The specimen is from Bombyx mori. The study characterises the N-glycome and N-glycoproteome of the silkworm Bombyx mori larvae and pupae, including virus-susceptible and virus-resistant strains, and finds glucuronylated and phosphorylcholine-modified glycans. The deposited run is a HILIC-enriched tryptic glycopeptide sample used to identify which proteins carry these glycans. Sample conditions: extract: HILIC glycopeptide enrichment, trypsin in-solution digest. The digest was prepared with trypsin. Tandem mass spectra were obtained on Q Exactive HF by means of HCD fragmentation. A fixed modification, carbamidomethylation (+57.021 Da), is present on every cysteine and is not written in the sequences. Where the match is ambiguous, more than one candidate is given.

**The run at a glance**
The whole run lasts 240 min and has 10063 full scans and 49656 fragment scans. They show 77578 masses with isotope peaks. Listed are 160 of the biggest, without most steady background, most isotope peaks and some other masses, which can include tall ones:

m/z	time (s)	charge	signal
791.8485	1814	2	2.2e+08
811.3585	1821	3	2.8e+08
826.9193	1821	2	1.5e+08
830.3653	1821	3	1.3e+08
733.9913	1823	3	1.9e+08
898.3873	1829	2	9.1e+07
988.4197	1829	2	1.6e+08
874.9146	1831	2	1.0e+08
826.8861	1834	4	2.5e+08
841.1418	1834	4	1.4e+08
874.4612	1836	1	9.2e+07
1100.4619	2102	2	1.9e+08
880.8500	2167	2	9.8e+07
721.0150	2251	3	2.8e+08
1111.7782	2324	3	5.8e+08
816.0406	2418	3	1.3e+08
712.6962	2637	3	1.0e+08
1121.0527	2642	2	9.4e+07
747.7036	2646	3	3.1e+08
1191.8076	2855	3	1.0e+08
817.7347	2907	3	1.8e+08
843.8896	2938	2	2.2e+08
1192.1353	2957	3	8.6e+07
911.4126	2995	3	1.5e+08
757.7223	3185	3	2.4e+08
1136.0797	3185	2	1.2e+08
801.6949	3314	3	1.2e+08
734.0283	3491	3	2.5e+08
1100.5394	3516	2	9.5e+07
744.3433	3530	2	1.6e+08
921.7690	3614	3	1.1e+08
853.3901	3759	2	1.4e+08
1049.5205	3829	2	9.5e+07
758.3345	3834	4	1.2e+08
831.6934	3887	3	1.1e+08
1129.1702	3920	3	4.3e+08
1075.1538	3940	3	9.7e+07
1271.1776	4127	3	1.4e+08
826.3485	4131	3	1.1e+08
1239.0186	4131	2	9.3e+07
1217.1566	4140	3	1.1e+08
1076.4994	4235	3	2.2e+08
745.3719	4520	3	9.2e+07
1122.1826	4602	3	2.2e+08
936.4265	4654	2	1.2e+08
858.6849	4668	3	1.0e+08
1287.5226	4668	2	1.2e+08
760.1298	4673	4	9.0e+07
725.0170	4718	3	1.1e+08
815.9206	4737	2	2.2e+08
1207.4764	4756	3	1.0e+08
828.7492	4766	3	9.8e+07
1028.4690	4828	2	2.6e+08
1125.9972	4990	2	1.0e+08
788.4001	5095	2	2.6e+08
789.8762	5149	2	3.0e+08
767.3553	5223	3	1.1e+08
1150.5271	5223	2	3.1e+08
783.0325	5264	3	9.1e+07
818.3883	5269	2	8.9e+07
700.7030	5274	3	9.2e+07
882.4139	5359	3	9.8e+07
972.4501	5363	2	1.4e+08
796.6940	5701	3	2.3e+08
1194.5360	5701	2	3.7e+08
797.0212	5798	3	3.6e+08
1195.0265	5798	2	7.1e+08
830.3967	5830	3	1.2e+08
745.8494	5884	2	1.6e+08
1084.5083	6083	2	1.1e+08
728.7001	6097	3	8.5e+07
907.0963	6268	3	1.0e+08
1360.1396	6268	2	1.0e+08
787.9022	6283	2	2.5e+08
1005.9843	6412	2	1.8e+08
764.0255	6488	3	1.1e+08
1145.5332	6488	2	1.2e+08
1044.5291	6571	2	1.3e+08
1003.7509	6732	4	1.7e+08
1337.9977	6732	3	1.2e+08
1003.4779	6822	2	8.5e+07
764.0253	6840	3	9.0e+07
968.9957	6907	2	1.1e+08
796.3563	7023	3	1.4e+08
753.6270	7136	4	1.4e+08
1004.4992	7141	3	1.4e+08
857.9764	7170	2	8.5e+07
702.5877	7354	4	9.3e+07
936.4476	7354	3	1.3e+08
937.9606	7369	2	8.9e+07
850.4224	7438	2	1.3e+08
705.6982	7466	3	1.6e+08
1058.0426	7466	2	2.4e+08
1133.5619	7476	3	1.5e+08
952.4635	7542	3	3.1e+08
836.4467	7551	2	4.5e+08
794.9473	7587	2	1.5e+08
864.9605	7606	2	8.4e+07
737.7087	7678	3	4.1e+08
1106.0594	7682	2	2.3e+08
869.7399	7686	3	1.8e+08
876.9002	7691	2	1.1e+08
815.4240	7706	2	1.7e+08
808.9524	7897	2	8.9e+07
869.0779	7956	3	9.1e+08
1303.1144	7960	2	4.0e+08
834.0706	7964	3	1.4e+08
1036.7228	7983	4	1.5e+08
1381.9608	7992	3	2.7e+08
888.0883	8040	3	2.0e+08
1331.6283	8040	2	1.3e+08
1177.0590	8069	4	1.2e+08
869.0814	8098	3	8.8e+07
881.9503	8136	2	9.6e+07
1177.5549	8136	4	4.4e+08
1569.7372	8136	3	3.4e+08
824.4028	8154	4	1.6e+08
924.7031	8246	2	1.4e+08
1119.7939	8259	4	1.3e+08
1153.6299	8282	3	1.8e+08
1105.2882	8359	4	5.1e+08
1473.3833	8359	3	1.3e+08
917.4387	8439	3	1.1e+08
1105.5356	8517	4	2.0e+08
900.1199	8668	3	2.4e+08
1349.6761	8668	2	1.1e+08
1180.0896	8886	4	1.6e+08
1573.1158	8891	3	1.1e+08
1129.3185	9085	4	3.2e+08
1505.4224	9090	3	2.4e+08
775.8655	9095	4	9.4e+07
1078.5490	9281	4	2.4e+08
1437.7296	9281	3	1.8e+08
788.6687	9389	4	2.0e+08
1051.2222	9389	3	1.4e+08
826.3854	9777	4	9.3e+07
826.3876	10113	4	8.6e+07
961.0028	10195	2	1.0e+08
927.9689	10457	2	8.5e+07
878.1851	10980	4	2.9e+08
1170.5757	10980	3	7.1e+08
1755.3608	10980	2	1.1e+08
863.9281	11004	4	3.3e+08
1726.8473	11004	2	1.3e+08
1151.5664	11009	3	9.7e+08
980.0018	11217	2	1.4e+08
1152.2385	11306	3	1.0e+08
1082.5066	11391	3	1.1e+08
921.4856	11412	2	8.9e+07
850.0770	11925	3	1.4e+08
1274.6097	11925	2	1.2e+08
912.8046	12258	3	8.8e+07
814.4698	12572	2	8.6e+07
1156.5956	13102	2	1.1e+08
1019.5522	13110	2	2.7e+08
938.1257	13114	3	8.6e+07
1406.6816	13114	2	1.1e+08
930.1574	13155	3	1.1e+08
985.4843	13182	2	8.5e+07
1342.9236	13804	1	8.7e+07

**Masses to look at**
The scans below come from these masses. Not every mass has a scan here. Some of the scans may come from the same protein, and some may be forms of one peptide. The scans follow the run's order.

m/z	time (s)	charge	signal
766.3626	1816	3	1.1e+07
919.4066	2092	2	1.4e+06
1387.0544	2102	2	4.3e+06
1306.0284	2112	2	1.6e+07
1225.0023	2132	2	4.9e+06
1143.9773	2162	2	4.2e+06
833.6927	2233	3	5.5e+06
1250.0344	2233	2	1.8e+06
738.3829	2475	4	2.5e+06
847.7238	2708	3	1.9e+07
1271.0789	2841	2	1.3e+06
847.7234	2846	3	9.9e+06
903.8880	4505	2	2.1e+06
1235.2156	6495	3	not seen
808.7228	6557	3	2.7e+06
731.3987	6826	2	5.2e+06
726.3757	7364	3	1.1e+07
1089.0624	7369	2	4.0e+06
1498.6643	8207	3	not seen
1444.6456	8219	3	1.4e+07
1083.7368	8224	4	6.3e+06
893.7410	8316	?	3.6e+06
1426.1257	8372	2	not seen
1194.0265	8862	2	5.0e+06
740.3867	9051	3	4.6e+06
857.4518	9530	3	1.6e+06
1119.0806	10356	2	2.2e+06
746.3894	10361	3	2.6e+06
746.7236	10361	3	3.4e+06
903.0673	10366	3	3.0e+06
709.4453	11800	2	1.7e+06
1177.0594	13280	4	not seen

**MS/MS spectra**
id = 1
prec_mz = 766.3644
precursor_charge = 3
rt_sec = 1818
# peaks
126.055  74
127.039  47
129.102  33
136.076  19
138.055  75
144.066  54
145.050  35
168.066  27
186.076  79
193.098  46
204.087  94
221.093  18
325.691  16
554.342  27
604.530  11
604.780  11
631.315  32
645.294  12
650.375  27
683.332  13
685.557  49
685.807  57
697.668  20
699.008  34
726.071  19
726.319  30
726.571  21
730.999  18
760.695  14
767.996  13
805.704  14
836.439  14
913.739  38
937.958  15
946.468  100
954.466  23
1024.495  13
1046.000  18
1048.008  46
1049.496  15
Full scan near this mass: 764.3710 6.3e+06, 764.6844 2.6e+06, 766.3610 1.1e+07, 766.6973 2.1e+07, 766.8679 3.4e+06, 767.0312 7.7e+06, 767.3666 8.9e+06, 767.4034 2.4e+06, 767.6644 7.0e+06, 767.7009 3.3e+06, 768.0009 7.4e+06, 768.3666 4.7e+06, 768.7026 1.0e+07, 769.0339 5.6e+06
Peaks accounted for: 554.342 is y5 | 760.695 is prec-NH3^3
Candidate sequences:
1. KSHSEGEGNTTEGEDGKPGKPR [low]
Protein: Methenyltetrahydrofolate synthase domain-containing protein (A0A8R2AK25), if the peptide is right

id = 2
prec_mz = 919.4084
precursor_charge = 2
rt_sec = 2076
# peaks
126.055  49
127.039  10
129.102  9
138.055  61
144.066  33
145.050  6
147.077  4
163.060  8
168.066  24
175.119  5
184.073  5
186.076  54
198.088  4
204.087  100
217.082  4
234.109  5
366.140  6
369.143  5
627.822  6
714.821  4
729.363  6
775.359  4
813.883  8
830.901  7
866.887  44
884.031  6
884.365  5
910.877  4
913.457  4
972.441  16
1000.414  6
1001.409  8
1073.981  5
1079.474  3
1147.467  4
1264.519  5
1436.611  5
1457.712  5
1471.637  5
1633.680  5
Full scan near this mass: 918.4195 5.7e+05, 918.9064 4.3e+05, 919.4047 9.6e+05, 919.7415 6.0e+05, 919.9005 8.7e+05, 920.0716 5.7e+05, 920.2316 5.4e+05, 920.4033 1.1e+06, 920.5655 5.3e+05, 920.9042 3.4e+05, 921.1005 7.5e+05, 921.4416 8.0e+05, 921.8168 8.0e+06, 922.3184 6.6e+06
Peaks accounted for: 775.359 is y7 | 217.082 is b2 | 129.102 is y1-H2O | 866.887 is y17-H2O^2 | 910.877 is prec-NH3^2
Candidate sequences:
1. SESVNGDSSTVAEQNGEK [low]
Protein: Vitellogenin (101743923, A0A8R1WFL2), if the peptide is right

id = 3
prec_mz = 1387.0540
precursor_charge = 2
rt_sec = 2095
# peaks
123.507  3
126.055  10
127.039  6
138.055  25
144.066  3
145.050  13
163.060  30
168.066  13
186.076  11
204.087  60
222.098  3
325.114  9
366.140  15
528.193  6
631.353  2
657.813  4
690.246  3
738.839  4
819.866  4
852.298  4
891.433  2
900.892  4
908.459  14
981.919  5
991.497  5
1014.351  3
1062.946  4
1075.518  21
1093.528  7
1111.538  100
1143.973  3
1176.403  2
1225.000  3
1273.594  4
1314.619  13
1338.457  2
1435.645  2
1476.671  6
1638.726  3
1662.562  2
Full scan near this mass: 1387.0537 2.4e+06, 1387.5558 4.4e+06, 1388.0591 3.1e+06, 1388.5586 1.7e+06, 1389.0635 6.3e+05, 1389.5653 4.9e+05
Peaks accounted for: nothing assigned
Candidate sequences: no confident match

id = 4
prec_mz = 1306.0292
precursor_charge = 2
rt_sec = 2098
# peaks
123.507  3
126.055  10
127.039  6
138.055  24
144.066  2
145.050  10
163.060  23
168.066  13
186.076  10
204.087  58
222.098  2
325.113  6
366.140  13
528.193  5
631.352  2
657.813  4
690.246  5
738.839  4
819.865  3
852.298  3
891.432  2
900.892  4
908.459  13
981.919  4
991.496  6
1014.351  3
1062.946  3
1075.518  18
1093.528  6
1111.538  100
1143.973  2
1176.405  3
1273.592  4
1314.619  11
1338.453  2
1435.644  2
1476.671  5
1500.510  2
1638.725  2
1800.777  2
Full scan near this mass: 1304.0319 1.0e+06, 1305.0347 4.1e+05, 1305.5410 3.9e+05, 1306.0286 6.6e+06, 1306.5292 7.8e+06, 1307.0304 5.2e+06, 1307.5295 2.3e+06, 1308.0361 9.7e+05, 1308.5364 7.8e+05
Peaks accounted for: nothing assigned
Candidate sequences: no peptide assigned

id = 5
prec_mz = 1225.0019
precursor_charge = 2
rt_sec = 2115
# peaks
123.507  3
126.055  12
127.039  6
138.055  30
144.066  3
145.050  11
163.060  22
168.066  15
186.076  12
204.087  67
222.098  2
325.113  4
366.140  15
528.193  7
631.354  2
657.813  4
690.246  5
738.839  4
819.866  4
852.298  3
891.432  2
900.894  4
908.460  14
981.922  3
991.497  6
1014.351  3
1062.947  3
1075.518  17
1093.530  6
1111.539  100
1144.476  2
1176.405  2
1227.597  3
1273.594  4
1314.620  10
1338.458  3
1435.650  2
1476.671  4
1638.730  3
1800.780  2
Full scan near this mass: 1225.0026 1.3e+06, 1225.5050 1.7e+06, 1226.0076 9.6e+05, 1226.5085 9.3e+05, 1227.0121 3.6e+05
Peaks accounted for: nothing assigned
Candidate sequences: unknown

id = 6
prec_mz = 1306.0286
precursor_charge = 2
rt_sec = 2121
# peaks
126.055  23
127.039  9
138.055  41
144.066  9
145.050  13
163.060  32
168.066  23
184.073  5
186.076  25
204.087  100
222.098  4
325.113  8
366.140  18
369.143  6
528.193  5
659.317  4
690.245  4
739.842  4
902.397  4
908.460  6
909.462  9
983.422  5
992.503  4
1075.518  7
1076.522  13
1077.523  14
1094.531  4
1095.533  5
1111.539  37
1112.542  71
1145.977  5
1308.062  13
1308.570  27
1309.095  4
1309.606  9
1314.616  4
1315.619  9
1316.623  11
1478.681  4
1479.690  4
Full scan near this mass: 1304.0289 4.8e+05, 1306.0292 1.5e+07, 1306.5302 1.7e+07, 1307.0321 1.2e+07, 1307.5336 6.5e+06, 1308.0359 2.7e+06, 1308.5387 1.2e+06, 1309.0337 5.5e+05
Peaks accounted for: nothing assigned
Candidate sequences: none found

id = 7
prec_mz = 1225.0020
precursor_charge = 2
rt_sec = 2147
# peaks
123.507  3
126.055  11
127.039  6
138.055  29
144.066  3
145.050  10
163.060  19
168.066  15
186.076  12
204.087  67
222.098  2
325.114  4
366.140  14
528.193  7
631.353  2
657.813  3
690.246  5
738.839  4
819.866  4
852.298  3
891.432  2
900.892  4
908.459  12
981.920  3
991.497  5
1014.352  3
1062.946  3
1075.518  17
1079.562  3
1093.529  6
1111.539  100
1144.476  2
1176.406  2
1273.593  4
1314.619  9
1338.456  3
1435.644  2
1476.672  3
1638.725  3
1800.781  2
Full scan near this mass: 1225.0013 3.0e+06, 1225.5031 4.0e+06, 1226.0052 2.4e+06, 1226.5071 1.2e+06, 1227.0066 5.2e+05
Peaks accounted for: nothing assigned
Candidate sequences: not identified

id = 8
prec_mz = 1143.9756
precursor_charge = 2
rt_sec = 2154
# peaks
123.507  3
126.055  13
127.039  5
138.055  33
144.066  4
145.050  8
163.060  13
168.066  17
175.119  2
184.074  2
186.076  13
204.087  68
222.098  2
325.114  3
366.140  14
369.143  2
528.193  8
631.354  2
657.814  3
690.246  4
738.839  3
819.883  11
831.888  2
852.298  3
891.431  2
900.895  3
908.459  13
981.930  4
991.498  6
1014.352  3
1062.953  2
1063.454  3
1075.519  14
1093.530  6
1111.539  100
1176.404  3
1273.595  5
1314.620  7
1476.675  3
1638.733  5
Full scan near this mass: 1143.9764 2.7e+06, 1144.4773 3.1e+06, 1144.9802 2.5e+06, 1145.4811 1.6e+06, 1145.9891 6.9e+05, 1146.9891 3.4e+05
Peaks accounted for: 175.119 is y1 | 631.354 is y6 | 138.055 is oxonium HexNAc fragment | 144.066 is oxonium HexNAc fragment | 168.066 is oxonium HexNAc-2H2O | 186.076 is oxonium HexNAc-H2O | 204.087 is oxonium HexNAc | 366.140 is oxonium HexHexNAc | 528.193 is oxonium Hex2HexNAc | 657.814 is Y2^2 | 738.839 is Y3^2 | 900.895 is Y5^2 | 908.459 is Y0 | 1111.539 is Y1 | 1314.620 is Y2 | 1476.675 is Y3 | 1638.733 is Y4
Candidate sequences:
1. N(HexNAc2Hex6)YTGIQGR [fairly high]
Protein: Cubilin (A0A8R2R269)

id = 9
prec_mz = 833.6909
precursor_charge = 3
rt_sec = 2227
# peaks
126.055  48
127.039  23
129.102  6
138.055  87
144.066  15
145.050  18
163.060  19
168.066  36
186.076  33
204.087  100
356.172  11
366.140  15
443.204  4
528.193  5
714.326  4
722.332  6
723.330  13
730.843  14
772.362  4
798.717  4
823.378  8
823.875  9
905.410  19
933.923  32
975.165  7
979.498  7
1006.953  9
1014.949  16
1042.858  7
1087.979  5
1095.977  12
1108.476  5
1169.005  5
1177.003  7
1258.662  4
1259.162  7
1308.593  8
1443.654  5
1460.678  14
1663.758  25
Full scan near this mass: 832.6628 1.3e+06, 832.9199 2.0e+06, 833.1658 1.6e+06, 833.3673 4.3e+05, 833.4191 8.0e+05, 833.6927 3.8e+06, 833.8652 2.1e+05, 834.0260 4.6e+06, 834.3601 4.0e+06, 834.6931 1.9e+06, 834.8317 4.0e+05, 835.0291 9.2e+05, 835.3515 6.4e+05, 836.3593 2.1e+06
Peaks accounted for: 905.410 is y8 | 356.172 is b3 | 443.204 is b4 | 129.102 is y1-H2O | 138.055 is oxonium HexNAc fragment | 144.066 is oxonium HexNAc fragment | 168.066 is oxonium HexNAc-2H2O | 186.076 is oxonium HexNAc-H2O | 204.087 is oxonium HexNAc | 366.140 is oxonium HexHexNAc | 528.193 is oxonium Hex2HexNAc | 730.843 is Y0^2 | 933.923 is Y2^2 | 1006.953 is Y2+Fuc^2 | 1014.949 is Y3^2 | 1095.977 is Y4^2 | 1177.003 is Y5^2 | 1460.678 is Y0 | 1663.758 is Y1
Candidate sequences:
1. FAHSLNGEEN(HexNAc2Hex3Fuc1)NTK [fairly high]
Protein: Carboxylesterase (732947, Q1HQ05)

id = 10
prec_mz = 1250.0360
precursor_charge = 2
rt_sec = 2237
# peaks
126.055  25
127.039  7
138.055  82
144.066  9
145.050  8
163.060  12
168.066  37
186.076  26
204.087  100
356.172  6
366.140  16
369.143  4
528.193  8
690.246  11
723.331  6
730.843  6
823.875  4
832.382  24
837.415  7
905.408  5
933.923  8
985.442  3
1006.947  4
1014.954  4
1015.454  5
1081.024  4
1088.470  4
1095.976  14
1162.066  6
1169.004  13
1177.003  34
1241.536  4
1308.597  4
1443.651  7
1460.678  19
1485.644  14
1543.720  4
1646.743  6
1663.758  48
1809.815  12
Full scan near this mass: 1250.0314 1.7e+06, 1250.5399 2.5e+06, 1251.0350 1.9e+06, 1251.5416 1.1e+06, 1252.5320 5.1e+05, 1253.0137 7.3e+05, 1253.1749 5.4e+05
Peaks accounted for: 905.408 is y8 | 356.172 is b3 | 985.442 is b9 | 1088.470 is y10-NH3 | 138.055 is oxonium HexNAc fragment | 144.066 is oxonium HexNAc fragment | 168.066 is oxonium HexNAc-2H2O | 186.076 is oxonium HexNAc-H2O | 204.087 is oxonium HexNAc | 366.140 is oxonium HexHexNAc | 528.193 is oxonium Hex2HexNAc | 730.843 is Y0^2 | 832.382 is Y1^2 | 933.923 is Y2^2 | 1006.947 is Y2+Fuc^2 | 1014.954 is Y3^2 | 1095.976 is Y4^2 | 1177.003 is Y5^2 | 1460.678 is Y0 | 1663.758 is Y1 | 1809.815 is Y1+Fuc | 1015.454 is Y3^2 M+1
Candidate sequences:
1. FAHSLNGEEN(HexNAc2Hex3Fuc1)NTK [fairly high]
Protein: Carboxylesterase (732947, Q1HQ05)

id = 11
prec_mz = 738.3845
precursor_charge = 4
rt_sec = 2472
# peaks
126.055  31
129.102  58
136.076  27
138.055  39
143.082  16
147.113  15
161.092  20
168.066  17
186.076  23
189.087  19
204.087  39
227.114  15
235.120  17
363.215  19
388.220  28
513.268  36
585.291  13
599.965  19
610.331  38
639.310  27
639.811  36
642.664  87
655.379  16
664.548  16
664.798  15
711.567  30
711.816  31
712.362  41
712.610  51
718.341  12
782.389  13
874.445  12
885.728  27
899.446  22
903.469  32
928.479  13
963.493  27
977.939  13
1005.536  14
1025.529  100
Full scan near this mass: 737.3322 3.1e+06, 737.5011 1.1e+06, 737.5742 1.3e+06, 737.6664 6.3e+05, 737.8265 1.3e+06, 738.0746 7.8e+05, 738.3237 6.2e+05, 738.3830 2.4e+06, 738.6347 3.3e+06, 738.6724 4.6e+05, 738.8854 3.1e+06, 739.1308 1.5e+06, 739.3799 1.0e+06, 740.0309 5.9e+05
Peaks accounted for: 147.113 is y1 | 388.220 is y4 | 655.379 is y7 | 928.479 is y10 | 1025.529 is y11 | 513.268 is y11^2 | 903.469 is b8 | 585.291 is b10^2 | 718.341 is b12^2 | 782.389 is b13^2 | 899.446 is b15^2 | 599.965 is b15^3 | 963.493 is b16^2 | 642.664 is b16^3 | 129.102 is y1-H2O | 227.114 is b2-NH3 | 363.215 is internal KPH
Candidate sequences:
1. SRPSNFTLHEHEKPHKPGESPAVGPSK [fairly high]
Protein: Eukaryotic translation initiation factor 2A (A0A8R2AJV1)

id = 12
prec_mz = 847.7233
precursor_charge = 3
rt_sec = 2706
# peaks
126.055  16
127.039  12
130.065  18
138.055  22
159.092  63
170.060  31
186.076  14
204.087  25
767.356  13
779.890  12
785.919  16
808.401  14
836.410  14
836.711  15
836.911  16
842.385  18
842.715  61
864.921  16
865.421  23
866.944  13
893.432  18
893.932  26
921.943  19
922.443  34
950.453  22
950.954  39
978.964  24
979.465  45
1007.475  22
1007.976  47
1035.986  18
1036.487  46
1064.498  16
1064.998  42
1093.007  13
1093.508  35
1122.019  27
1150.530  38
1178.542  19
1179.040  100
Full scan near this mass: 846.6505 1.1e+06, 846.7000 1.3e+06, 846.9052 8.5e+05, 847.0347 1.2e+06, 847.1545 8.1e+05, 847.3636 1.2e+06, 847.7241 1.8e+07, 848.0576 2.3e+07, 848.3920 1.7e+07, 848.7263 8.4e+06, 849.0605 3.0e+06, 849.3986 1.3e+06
Peaks accounted for: 808.401 is y7 | 1178.542 is y21^2 | 159.092 is immonium W
Candidate sequences:
1. GGAGGDGGTRGWWYAHFDGQYVAR [low]
Protein: Myosin heavy chain 95F (A0A8R2LWN9), if the peptide is right

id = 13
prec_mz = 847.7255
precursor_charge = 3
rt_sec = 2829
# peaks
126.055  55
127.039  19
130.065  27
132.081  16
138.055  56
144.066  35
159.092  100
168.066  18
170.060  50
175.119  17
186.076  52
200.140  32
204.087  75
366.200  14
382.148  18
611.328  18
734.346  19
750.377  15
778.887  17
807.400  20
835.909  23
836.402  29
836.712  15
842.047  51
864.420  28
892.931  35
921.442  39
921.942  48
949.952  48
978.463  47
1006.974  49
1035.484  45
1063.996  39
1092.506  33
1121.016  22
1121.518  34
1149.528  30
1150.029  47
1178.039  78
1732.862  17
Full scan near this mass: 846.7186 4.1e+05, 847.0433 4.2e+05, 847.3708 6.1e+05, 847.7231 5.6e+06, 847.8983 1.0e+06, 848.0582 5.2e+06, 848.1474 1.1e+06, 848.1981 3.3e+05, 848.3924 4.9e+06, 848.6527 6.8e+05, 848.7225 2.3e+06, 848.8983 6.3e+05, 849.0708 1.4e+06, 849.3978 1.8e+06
Peaks accounted for: 175.119 is y1 | 1092.506 is y9 | 1006.974 is y16^2 | 1035.484 is y17^2 | 1063.996 is y18^2 | 1121.518 is y19^2 | 1150.029 is y20^2 | 842.047 is prec-NH3^3 | 159.092 is immonium W
Candidate sequences:
1. GGAGGDGGTRGWWYAHFDGQYVAR [fairly high]
Protein: Myosin heavy chain 95F (A0A8R2LWN9)

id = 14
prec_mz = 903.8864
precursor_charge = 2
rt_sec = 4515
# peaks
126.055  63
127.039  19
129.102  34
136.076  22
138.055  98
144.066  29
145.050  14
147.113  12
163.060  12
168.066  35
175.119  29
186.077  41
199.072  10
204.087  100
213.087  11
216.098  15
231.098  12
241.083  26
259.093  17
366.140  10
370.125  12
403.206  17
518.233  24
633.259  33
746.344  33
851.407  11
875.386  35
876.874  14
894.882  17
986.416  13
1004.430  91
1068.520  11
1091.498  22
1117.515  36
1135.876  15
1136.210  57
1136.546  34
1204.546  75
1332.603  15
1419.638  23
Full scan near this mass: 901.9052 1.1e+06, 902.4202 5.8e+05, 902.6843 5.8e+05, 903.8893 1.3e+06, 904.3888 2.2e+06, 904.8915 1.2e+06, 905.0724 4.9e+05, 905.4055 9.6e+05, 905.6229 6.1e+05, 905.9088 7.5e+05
Peaks accounted for: 175.119 is y1 | 403.206 is y3 | 518.233 is y4 | 633.259 is y5 | 746.344 is y6 | 875.386 is y7 | 1004.430 is y8 | 1117.515 is y9 | 1204.546 is y10 | 1332.603 is y11 | 1419.638 is y12 | 259.093 is b2 | 986.416 is y8-H2O | 241.083 is b2-H2O | 370.125 is b3-H2O | 231.098 is a2 | 894.882 is prec-H2O^2 | 216.098 is internal SQ
Candidate sequences:
1. EEESQSIEELDDNNR [high]
Protein: Aspartyl/asparaginy/proline hydroxylase domain-containing protein (A0A8R2C9D2)

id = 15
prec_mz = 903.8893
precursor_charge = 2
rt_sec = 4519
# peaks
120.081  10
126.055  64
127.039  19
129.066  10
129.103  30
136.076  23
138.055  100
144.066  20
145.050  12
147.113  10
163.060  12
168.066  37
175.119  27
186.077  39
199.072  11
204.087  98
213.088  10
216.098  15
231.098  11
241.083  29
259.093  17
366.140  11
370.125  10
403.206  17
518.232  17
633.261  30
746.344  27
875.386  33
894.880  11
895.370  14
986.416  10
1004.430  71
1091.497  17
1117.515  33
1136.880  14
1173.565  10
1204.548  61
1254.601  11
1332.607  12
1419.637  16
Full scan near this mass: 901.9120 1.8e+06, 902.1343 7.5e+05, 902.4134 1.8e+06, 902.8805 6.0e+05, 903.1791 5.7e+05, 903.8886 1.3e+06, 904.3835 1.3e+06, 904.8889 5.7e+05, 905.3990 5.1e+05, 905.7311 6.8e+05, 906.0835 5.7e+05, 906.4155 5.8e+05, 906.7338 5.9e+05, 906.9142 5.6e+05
The same precursor as scan 14 and at about the same time. Recurring here: that scan's y5, y6, y7, y8, y9, y10, y11 and y12.
Peaks accounted for: 175.119 is y1 | 403.206 is y3 | 518.232 is y4 | 633.261 is y5 | 746.344 is y6 | 875.386 is y7 | 1004.430 is y8 | 1117.515 is y9 | 1204.548 is y10 | 1332.607 is y11 | 1419.637 is y12 | 259.093 is b2 | 986.416 is y8-H2O | 241.083 is b2-H2O | 370.125 is b3-H2O | 231.098 is a2 | 894.880 is prec-H2O^2 | 895.370 is prec-NH3^2 | 216.098 is internal SQ
Candidate sequences:
1. EEESQSIEELDDNNR [high]
Protein: Aspartyl/asparaginy/proline hydroxylase domain-containing protein (A0A8R2C9D2)

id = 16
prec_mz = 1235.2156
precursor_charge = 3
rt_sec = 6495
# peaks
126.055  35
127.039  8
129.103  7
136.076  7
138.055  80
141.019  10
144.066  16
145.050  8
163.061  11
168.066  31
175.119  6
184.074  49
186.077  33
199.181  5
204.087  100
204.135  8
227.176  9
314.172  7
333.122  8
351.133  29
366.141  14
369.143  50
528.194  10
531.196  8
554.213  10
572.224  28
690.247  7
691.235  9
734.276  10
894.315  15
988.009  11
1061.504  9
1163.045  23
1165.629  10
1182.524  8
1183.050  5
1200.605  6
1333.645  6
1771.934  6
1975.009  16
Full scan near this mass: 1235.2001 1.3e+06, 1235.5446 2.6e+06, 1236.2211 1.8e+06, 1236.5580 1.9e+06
Peaks accounted for: nothing assigned
Candidate sequences: no peptide assigned

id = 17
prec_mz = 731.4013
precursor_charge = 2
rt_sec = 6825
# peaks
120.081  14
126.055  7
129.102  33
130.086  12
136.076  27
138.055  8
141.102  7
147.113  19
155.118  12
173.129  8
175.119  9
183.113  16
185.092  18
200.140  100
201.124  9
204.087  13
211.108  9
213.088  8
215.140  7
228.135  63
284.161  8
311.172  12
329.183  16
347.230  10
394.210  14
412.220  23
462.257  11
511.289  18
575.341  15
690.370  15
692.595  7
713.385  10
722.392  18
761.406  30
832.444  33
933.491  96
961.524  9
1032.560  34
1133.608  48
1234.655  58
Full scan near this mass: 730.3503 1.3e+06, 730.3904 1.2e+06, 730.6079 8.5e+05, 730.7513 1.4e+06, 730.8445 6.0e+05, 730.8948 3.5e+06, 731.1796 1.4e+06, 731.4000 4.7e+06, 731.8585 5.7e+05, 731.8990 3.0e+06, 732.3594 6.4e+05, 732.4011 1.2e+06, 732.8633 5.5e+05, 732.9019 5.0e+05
Peaks accounted for: 147.113 is y1 | 347.230 is y3 | 462.257 is y4 | 575.341 is y5 | 690.370 is y6 | 761.406 is y7 | 832.444 is y8 | 933.491 is y9 | 1032.560 is y10 | 1133.608 is y11 | 1234.655 is y12 | 228.135 is b2 | 329.183 is b3 | 129.102 is y1-H2O | 130.086 is y1-NH3 | 211.108 is b2-NH3 | 311.172 is b3-H2O | 412.220 is b4-H2O | 511.289 is b5-H2O | 200.140 is a2 | 722.392 is prec-H2O^2 | 173.129 is internal TV-CO | 183.113 is internal TV-H2O | 201.124 is internal TV | 215.140 is internal LT
Candidate sequences:
1. NLTTVTAADLDTVK [high]
Protein: Phosphoribosylaminoimidazole carboxylase (732910, Q1HQ66)

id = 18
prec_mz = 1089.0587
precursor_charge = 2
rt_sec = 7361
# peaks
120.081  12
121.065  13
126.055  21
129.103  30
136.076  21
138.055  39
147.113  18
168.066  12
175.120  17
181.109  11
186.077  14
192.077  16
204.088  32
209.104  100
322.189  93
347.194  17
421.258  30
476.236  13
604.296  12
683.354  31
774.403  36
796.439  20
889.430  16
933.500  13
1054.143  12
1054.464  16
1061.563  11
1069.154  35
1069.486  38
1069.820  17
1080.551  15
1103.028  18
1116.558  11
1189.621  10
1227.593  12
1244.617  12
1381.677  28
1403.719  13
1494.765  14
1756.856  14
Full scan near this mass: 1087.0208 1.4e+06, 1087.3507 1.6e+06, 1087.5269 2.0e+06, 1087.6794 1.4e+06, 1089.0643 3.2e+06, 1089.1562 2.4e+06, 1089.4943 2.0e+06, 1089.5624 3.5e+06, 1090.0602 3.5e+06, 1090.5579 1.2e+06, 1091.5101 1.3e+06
Peaks accounted for: 147.113 is y1 | 347.194 is y3 | 476.236 is y4 | 604.296 is y5 | 774.403 is y7 | 889.430 is y8 | 1116.558 is y10 | 1244.617 is y11 | 1381.677 is y12 | 1494.765 is y13 | 1756.856 is y15 | 209.104 is b2 | 322.189 is b3 | 421.258 is b4 | 683.354 is b6 | 796.439 is b7 | 933.500 is b8 | 1061.563 is b9 | 1189.621 is b10 | 1403.719 is b12 | 129.103 is y1-H2O | 1227.593 is y11-NH3 | 181.109 is a2 | 1080.551 is prec-NH3^2 | 120.081 is immonium F
Candidate sequences:
1. AHLVFDIHQQVDGLQEAEK [high]
Protein: Adenylosuccinate synthetase (A0A8R2R9Y5)

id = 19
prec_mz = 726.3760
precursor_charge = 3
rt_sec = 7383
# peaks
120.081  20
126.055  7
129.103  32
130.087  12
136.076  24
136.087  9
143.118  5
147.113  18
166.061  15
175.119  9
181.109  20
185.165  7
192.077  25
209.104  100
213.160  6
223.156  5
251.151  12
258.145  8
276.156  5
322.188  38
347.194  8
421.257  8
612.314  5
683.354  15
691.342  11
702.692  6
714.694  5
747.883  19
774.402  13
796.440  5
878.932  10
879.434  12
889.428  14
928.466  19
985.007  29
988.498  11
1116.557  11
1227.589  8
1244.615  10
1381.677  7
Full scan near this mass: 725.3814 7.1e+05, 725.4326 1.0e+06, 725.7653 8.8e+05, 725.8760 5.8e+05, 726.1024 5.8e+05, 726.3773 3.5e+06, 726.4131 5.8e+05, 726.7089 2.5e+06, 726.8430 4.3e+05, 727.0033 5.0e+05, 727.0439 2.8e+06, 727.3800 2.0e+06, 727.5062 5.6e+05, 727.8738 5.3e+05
The same neutral mass as scan 18, in a different charge state and at about the same time. Recurring here: scan 18's b7, y1, y3, y7, y8, y10, y11 and y12.
Peaks accounted for: 147.113 is y1 | 276.156 is y2 | 347.194 is y3 | 774.402 is y7 | 889.428 is y8 | 988.498 is y9 | 1116.557 is y10 | 1244.615 is y11 | 1381.677 is y12 | 691.342 is y12^2 | 747.883 is y13^2 | 878.932 is y15^2 | 928.466 is y16^2 | 985.007 is y17^2 | 702.692 is y18^3 | 209.104 is b2 | 322.188 is b3 | 421.257 is b4 | 683.354 is b6 | 796.440 is b7 | 129.103 is y1-H2O | 130.087 is y1-NH3 | 258.145 is y2-H2O | 1227.589 is y11-NH3 | 181.109 is a2 | 185.165 is internal LV-CO | 213.160 is internal LV | 223.156 is internal HL-CO | 251.151 is internal HL | 120.081 is immonium F | 879.434 is y15^2 M+1
Candidate sequences:
1. AHLVFDIHQQVDGLQEAEK [high]
Protein: Adenylosuccinate synthetase (A0A8R2R9Y5)

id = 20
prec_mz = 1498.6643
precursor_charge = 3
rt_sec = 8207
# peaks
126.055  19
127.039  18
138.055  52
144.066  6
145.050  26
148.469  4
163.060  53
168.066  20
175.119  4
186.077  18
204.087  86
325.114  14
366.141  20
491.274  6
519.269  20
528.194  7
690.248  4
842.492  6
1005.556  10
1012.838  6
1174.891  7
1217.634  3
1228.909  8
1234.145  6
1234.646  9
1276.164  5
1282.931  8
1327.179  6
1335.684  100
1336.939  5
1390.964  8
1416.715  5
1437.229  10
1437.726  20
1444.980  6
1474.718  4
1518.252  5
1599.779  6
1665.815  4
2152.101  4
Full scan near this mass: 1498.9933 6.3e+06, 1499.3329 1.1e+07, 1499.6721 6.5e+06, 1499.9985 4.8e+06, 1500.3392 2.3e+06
Peaks accounted for: 175.119 is y1 | 519.269 is b5 | 842.492 is b8 | 1005.556 is b9 | 1217.634 is b11 | 491.274 is a5 | 138.055 is oxonium HexNAc fragment | 144.066 is oxonium HexNAc fragment | 168.066 is oxonium HexNAc-2H2O | 186.077 is oxonium HexNAc-H2O | 204.087 is oxonium HexNAc | 366.141 is oxonium HexHexNAc | 528.194 is oxonium Hex2HexNAc | 1234.145 is Y0^2 | 1335.684 is Y1^2 | 1437.229 is Y2^2 | 1518.252 is Y3^2 | 1234.646 is Y0^2 M+1 | 1437.726 is Y2^2 M+1
Candidate sequences:
1. GNPIHPILYPDVNSLNYGN(HexNAc2Hex10)LTR [fairly high]
Protein: UDP-glucuronosyltransferase (UGT2, B5AU20)

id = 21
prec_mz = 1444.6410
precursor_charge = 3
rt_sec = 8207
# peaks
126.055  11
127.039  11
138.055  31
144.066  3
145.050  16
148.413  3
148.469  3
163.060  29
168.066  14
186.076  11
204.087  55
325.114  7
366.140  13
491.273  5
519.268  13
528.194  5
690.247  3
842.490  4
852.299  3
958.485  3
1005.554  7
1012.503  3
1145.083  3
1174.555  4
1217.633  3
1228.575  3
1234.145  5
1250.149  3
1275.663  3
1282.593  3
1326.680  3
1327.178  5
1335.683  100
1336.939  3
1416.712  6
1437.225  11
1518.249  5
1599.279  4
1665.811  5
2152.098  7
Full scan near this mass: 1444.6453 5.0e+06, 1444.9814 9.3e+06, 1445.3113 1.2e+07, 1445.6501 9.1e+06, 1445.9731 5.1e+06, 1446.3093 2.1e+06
Peaks accounted for: nothing assigned
Candidate sequences: not identified

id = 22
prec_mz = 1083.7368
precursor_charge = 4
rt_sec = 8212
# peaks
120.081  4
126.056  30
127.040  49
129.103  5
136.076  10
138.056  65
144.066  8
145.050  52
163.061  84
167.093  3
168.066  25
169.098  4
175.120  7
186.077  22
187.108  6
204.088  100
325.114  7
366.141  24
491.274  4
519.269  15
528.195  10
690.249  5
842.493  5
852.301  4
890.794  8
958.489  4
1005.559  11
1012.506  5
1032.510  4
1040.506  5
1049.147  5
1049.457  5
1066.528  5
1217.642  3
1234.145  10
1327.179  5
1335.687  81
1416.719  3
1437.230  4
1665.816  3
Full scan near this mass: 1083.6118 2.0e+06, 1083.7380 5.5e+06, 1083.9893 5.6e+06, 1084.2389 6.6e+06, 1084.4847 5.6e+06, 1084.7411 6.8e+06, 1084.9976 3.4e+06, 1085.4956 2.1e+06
Peaks accounted for: 175.120 is y1 | 519.269 is b5 | 842.493 is b8 | 1005.559 is b9 | 1217.642 is b11 | 491.274 is a5 | 138.056 is oxonium HexNAc fragment | 144.066 is oxonium HexNAc fragment | 168.066 is oxonium HexNAc-2H2O | 186.077 is oxonium HexNAc-H2O | 204.088 is oxonium HexNAc | 366.141 is oxonium HexHexNAc | 528.195 is oxonium Hex2HexNAc | 890.794 is Y1^3 | 958.489 is Y2^3 | 1012.506 is Y3^3 | 1066.528 is Y4^3 | 1234.145 is Y0^2 | 1335.687 is Y1^2 | 1437.230 is Y2^2 | 136.076 is immonium Y
Candidate sequences:
1. GNPIHPILYPDVNSLNYGN(HexNAc2Hex9)LTR [fairly high]
Protein: UDP-glucuronosyltransferase (UGT2, B5AU20)

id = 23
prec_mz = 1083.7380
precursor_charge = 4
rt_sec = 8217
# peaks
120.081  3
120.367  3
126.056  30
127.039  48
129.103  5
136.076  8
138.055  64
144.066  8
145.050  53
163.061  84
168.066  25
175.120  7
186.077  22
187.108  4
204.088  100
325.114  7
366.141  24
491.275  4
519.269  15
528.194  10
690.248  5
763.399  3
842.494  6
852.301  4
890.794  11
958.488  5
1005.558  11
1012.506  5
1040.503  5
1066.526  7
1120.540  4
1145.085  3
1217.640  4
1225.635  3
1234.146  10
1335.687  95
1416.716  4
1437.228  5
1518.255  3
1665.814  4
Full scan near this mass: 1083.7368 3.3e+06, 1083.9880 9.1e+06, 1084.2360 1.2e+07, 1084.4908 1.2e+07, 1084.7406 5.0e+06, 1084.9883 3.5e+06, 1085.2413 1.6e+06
Peaks accounted for: 175.120 is y1 | 519.269 is b5 | 842.494 is b8 | 1005.558 is b9 | 1217.640 is b11 | 491.275 is a5 | 138.055 is oxonium HexNAc fragment | 144.066 is oxonium HexNAc fragment | 168.066 is oxonium HexNAc-2H2O | 186.077 is oxonium HexNAc-H2O | 204.088 is oxonium HexNAc | 366.141 is oxonium HexHexNAc | 528.194 is oxonium Hex2HexNAc | 890.794 is Y1^3 | 958.488 is Y2^3 | 1012.506 is Y3^3 | 1066.526 is Y4^3 | 1120.540 is Y5^3 | 1234.146 is Y0^2 | 1335.687 is Y1^2 | 1437.228 is Y2^2 | 1518.255 is Y3^2 | 136.076 is immonium Y
Candidate sequences:
1. GNPIHPILYPDVNSLNYGN(HexNAc2Hex9)LTR [fairly high]
Protein: UDP-glucuronosyltransferase (UGT2, B5AU20)

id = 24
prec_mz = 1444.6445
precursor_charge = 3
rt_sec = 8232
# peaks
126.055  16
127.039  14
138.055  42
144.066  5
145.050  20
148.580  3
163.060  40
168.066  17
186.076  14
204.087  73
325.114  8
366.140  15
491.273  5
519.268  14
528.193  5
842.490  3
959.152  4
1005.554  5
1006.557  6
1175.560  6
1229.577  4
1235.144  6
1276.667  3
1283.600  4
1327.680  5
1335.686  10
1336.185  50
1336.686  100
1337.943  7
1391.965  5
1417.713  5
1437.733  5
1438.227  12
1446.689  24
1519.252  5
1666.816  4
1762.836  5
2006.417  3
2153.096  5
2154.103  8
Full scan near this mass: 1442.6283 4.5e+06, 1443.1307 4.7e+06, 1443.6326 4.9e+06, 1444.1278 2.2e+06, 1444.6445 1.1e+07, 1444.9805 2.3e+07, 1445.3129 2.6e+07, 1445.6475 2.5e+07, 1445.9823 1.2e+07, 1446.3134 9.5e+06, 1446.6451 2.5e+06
Peaks accounted for: nothing assigned
Candidate sequences: unknown

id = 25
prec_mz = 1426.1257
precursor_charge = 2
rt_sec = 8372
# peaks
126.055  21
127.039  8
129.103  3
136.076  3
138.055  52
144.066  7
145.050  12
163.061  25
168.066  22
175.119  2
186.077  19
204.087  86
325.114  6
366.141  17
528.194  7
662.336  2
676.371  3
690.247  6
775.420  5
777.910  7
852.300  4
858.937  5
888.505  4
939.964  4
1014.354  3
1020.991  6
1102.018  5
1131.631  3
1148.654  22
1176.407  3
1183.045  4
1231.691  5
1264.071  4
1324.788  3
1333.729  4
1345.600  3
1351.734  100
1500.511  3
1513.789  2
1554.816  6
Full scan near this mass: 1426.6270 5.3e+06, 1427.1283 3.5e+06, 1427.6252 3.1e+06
Peaks accounted for: 662.336 is b6 | 775.420 is b7 | 888.505 is b8 | 129.103 is y1-H2O | 138.055 is oxonium HexNAc fragment | 144.066 is oxonium HexNAc fragment | 168.066 is oxonium HexNAc-2H2O | 186.077 is oxonium HexNAc-H2O | 204.087 is oxonium HexNAc | 366.141 is oxonium HexHexNAc | 528.194 is oxonium Hex2HexNAc | 676.371 is Y1^2 | 777.910 is Y2^2 | 858.937 is Y3^2 | 939.964 is Y4^2 | 1020.991 is Y5^2 | 1148.654 is Y0 | 1351.734 is Y1 | 1554.816 is Y2
Candidate sequences:
1. IALFCGLIN(HexNAc2Hex8)K [fairly high]
Protein: Cubilin (A0A8R2R269)

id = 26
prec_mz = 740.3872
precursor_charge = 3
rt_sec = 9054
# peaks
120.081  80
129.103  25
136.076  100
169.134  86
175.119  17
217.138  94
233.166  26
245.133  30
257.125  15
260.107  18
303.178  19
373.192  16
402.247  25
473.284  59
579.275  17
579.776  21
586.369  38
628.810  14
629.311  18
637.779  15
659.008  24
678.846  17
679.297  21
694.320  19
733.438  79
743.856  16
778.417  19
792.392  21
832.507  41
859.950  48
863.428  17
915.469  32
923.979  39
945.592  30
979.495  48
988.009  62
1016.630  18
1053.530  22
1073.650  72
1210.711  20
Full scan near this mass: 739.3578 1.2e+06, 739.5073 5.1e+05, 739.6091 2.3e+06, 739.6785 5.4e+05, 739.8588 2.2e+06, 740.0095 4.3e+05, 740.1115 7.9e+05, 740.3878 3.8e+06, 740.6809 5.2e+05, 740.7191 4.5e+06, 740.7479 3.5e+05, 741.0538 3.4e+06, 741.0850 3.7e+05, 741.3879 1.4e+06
Peaks accounted for: 175.119 is y1 | 303.178 is y3 | 402.247 is y4 | 473.284 is y5 | 586.369 is y6 | 733.438 is y7 | 832.507 is y8 | 945.592 is y9 | 1016.630 is y10 | 1073.650 is y11 | 1210.711 is y12 | 778.417 is y15^2 | 859.950 is y16^2 | 923.979 is y17^2 | 988.009 is y18^2 | 659.008 is y18^3 | 1053.530 is y19^2 | 245.133 is b2 | 373.192 is b3 | 637.779 is b11^2 | 694.320 is b12^2 | 743.856 is b13^2 | 915.469 is y17-NH3^2 | 979.495 is y18-NH3^2 | 217.138 is a2 | 257.125 is internal QQ | 260.107 is internal MQ | 120.081 is immonium F | 136.076 is immonium Y
Candidate sequences:
1. IMQQYEDTHGALVFIAVAGR [high]
Protein: Phosphoribosylaminoimidazole carboxylase (732910, Q1HQ66)

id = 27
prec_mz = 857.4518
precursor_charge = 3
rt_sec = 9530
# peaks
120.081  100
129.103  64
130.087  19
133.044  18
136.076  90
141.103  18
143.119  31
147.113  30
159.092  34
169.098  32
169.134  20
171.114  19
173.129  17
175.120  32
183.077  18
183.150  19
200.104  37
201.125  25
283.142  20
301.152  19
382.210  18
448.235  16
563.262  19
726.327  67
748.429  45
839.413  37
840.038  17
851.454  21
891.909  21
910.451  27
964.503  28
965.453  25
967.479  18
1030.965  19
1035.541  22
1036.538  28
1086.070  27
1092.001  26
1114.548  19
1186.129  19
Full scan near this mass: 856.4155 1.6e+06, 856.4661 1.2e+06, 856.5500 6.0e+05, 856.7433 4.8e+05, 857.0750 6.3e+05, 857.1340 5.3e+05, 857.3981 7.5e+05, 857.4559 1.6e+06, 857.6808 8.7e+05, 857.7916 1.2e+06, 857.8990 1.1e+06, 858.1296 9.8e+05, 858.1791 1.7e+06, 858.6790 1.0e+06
Peaks accounted for: 147.113 is y1 | 1036.538 is y20^2 | 1086.070 is y21^2 | 1186.129 is y23^2 | 200.104 is b2 | 301.152 is b3 | 129.103 is y1-H2O | 130.087 is y1-NH3 | 183.077 is b2-NH3 | 283.142 is b3-H2O | 382.210 is b4-H2O | 839.413 is b8-NH3 | 851.454 is prec-H2O^3
Candidate sequences:
1. AQTVVEVENLSSGLSSDVSGHLTIK [low]
Protein: Elongator complex protein 6 (692989, A0A8R2HN21), if the peptide is right

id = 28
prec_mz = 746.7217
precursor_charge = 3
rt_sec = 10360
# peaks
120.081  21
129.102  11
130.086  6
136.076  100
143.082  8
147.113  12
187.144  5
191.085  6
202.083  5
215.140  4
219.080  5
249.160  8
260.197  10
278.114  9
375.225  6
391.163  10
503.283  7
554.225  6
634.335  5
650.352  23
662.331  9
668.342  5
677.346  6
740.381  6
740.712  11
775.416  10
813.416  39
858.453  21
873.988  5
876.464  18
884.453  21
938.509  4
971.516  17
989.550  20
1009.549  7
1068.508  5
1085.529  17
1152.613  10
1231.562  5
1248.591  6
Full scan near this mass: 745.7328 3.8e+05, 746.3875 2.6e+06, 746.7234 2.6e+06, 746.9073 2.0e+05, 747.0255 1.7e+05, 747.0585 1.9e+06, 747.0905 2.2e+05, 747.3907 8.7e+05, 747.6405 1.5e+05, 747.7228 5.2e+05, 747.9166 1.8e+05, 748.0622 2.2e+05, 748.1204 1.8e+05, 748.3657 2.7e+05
Peaks accounted for: 147.113 is y1 | 260.197 is y2 | 375.225 is y3 | 503.283 is y4 | 650.352 is y5 | 813.416 is y6 | 884.453 is y7 | 1085.529 is y9 | 1248.591 is y10 | 662.331 is b5 | 775.416 is b6 | 876.464 is b7 | 989.550 is b8 | 1152.613 is b9 | 677.346 is b11^2 | 129.102 is y1-H2O | 130.086 is y1-NH3 | 1068.508 is y9-NH3 | 1231.562 is y10-NH3 | 858.453 is b7-H2O | 668.342 is b11-H2O^2 | 249.160 is a2 | 634.335 is a5 | 740.381 is prec-H2O^3 | 740.712 is prec-NH3^3 | 187.144 is internal LT-CO | 202.083 is internal NS | 215.140 is internal LT | 278.114 is internal YN | 391.163 is internal FQD | 554.225 is internal YFQD | 120.081 is immonium F | 136.076 is immonium Y
Candidate sequences:
1. YLTHFLTIYNSAYFQDIK via the M+1 peak [high]
Protein: Ecdysone oxidase (100302629, C7EPE2)

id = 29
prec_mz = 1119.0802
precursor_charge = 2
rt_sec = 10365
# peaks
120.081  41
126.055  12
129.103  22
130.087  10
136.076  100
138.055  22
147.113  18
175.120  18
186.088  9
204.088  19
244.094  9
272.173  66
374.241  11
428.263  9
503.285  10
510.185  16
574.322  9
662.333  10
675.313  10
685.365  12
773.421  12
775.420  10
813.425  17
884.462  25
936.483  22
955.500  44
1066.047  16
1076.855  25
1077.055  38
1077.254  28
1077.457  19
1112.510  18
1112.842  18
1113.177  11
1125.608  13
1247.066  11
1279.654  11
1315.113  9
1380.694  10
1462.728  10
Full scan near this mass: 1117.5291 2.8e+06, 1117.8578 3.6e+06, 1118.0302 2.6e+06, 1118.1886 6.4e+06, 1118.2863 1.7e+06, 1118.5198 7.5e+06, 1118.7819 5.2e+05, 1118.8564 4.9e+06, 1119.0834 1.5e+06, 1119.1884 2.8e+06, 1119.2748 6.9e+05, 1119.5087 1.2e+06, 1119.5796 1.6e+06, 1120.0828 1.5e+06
Peaks accounted for: 147.113 is y1 | 503.285 is y4 | 813.425 is y6 | 884.462 is y7 | 1462.728 is y12 | 662.333 is b5 | 775.420 is b6 | 129.103 is y1-H2O | 130.087 is y1-NH3 | 120.081 is immonium F | 136.076 is immonium Y
Candidate sequences:
1. YLTHFLTIYNSAYFQDIK [fairly high]
Protein: Ecdysone oxidase (100302629, C7EPE2)
Looks chimeric with: FGNEINPDGSYTYFYETNNGIAAQEQGVPR, 3+, precursor 1117.85. Ions: 175.120 is y1 | 272.173 is y2 | 428.263 is y4 | 675.313 is b6 | 685.365 is y6 | 955.500 is y9 | 1125.608 is y11

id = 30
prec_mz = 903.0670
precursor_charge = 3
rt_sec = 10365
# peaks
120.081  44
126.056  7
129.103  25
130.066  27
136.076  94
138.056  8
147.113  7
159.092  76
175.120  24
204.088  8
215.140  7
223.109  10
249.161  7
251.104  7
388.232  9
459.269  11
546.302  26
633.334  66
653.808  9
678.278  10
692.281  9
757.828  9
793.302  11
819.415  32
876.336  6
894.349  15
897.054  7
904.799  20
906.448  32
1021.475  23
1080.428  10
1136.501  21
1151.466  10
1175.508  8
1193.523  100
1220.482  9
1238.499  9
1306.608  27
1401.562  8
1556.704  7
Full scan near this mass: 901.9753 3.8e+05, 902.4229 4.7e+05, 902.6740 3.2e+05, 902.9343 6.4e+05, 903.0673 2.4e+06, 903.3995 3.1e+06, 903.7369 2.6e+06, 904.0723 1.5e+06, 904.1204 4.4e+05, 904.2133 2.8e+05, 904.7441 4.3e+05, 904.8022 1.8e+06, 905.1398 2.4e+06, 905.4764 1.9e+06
Peaks accounted for: 175.120 is y1 | 388.232 is y3 | 459.269 is y4 | 546.302 is y5 | 633.334 is y6 | 819.415 is y7 | 906.448 is y8 | 1021.475 is y9 | 1136.501 is y10 | 1193.523 is y11 | 1306.608 is y12 | 653.808 is y12^2 | 1556.704 is y14 | 678.278 is b6 | 793.302 is b7 | 894.349 is b8 | 1080.428 is b9 | 1151.466 is b10 | 1238.499 is b11 | 1401.562 is b12 | 757.828 is b13^2 | 1175.508 is y11-H2O | 876.336 is b8-H2O | 1220.482 is b11-H2O | 692.281 is b12-H2O^2 | 897.054 is prec-H2O^3 | 223.109 is internal SY-CO | 251.104 is internal SY | 120.081 is immonium F | 136.076 is immonium Y | 159.092 is immonium W
Candidate sequences:
1. GDKDDFDTWASYLGDDSWSSANVR [high]
Protein: Ecdysone oxidase (100302629, C7EPE2)

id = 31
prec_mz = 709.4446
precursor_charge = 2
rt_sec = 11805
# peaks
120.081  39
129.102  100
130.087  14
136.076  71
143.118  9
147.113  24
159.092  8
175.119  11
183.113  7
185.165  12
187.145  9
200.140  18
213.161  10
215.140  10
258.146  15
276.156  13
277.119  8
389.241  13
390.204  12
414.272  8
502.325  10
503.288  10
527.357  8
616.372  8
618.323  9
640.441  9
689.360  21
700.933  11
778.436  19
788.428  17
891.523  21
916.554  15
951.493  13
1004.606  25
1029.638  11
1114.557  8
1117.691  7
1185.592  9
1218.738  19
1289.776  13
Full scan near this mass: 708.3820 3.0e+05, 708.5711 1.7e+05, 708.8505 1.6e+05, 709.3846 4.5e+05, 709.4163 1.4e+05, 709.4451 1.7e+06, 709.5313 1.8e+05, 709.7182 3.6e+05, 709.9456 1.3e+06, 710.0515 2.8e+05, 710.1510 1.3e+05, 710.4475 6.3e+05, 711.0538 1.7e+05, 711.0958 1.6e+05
Peaks accounted for: 147.113 is y1 | 276.156 is y2 | 389.241 is y3 | 502.325 is y4 | 778.436 is y6 | 891.523 is y7 | 1004.606 is y8 | 1117.691 is y9 | 1218.738 is y10 | 1289.776 is y11 | 200.140 is b2 | 414.272 is b4 | 527.357 is b5 | 640.441 is b6 | 916.554 is b8 | 1029.638 is b9 | 129.102 is y1-H2O | 130.087 is y1-NH3 | 258.146 is y2-H2O | 183.113 is b2-NH3 | 700.933 is prec-NH3^2 | 187.145 is internal TI-CO | 215.140 is internal TI | 277.119 is internal FE | 390.204 is internal IFE | 503.288 is internal LIFE | 120.081 is immonium F
Candidate sequences:
1. KATILIFEILEK [high]
Protein: Phosphoribosylaminoimidazole carboxylase (732910, Q1HQ66)

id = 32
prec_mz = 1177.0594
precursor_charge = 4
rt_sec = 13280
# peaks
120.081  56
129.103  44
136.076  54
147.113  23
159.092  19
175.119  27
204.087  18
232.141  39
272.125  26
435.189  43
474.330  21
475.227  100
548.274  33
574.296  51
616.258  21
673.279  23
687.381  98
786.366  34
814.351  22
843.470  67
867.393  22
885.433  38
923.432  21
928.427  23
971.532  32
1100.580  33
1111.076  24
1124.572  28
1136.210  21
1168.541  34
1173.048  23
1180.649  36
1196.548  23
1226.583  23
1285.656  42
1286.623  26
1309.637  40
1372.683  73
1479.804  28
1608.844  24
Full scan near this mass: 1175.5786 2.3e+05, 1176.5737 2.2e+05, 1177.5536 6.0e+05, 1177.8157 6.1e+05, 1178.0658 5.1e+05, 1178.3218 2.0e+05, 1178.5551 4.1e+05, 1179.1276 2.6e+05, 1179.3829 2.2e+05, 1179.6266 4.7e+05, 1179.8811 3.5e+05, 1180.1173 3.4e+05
Peaks accounted for: nothing assigned
Candidate sequences: unassigned

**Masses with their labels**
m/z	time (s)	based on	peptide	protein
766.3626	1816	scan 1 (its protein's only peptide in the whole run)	KSHSEGEGNTTEGEDGKPGKPR (uncertain)	Methenyltetrahydrofolate synthase domain-containing protein (A0A8R2AK25), if the peptide is right (rests on one peptide)
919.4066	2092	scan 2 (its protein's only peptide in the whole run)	SESVNGDSSTVAEQNGEK (uncertain)	Vitellogenin (A0A8R1WFL2), if the peptide is right (rests on one peptide)
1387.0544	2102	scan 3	unknown	-
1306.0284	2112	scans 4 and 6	unknown	-
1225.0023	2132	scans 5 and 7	unknown	-
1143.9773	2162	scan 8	N(HexNAc2Hex6)YTGIQGR	Cubilin (A0A8R2R269)
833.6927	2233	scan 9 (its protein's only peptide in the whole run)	FAHSLNGEEN(HexNAc2Hex3Fuc1)NTK	Carboxylesterase (Q1HQ05) (rests on one peptide)
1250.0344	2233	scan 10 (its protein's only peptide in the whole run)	FAHSLNGEEN(HexNAc2Hex3Fuc1)NTK	Carboxylesterase (Q1HQ05) (rests on one peptide)
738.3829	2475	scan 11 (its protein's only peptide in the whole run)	SRPSNFTLHEHEKPHKPGESPAVGPSK	Eukaryotic translation initiation factor 2A (A0A8R2AJV1) (rests on one peptide)
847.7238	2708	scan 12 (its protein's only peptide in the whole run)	GGAGGDGGTRGWWYAHFDGQYVAR (uncertain)	Myosin heavy chain 95F (A0A8R2LWN9), if the peptide is right (rests on one peptide)
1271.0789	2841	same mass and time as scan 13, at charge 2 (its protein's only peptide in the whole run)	GGAGGDGGTRGWWYAHFDGQYVAR	Myosin heavy chain 95F (A0A8R2LWN9) (rests on one peptide)
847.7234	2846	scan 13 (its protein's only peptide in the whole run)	GGAGGDGGTRGWWYAHFDGQYVAR	Myosin heavy chain 95F (A0A8R2LWN9) (rests on one peptide)
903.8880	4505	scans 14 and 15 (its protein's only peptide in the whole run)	EEESQSIEELDDNNR	Aspartyl/asparaginy/proline hydroxylase domain-containing protein (A0A8R2C9D2) (rests on one peptide)
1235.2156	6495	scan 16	unknown	-
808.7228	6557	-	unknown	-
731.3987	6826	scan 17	NLTTVTAADLDTVK	Phosphoribosylaminoimidazole carboxylase (Q1HQ66)
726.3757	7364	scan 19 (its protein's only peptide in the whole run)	AHLVFDIHQQVDGLQEAEK	Adenylosuccinate synthetase (A0A8R2R9Y5) (rests on one peptide)
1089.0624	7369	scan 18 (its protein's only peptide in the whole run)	AHLVFDIHQQVDGLQEAEK	Adenylosuccinate synthetase (A0A8R2R9Y5) (rests on one peptide)
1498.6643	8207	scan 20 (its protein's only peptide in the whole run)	GNPIHPILYPDVNSLNYGN(HexNAc2Hex10)LTR	UGT2 (rests on one peptide)
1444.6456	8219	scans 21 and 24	unknown	-
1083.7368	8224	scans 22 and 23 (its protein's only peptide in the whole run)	GNPIHPILYPDVNSLNYGN(HexNAc2Hex9)LTR	UGT2 (rests on one peptide)
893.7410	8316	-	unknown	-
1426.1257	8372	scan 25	IALFCGLIN(HexNAc2Hex8)K	Cubilin (A0A8R2R269)
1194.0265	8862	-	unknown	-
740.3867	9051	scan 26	IMQQYEDTHGALVFIAVAGR	Phosphoribosylaminoimidazole carboxylase (Q1HQ66)
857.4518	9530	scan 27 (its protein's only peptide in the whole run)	AQTVVEVENLSSGLSSDVSGHLTIK (uncertain)	Elongator complex protein 6 (A0A8R2HN21), if the peptide is right (rests on one peptide)
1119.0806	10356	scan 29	YLTHFLTIYNSAYFQDIK	Ecdysone oxidase (C7EPE2)
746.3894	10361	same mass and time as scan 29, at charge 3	YLTHFLTIYNSAYFQDIK	Ecdysone oxidase (C7EPE2)
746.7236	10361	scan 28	YLTHFLTIYNSAYFQDIK via the M+1 peak	Ecdysone oxidase (C7EPE2)
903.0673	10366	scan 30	GDKDDFDTWASYLGDDSWSSANVR	Ecdysone oxidase (C7EPE2)
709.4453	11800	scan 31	KATILIFEILEK	Phosphoribosylaminoimidazole carboxylase (Q1HQ66)
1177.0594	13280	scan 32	unknown	-

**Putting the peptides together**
- Scans 8 and 25: 2 peptides of Cubilin (A0A8R2R269). These scans cover residues 3165-3174 and 3501-3508 of its 3726 residues.
- Scans 17, 26 and 31: 3 peptides of Phosphoribosylaminoimidazole carboxylase (732910, Q1HQ66). These scans cover residues 170-181, 235-248 and 313-332 of its 425 residues.
- Scans 28, 29 and 30: 2 peptides of Ecdysone oxidase (100302629, C7EPE2). These scans cover residues 123-146 and 452-469 of its 564 residues.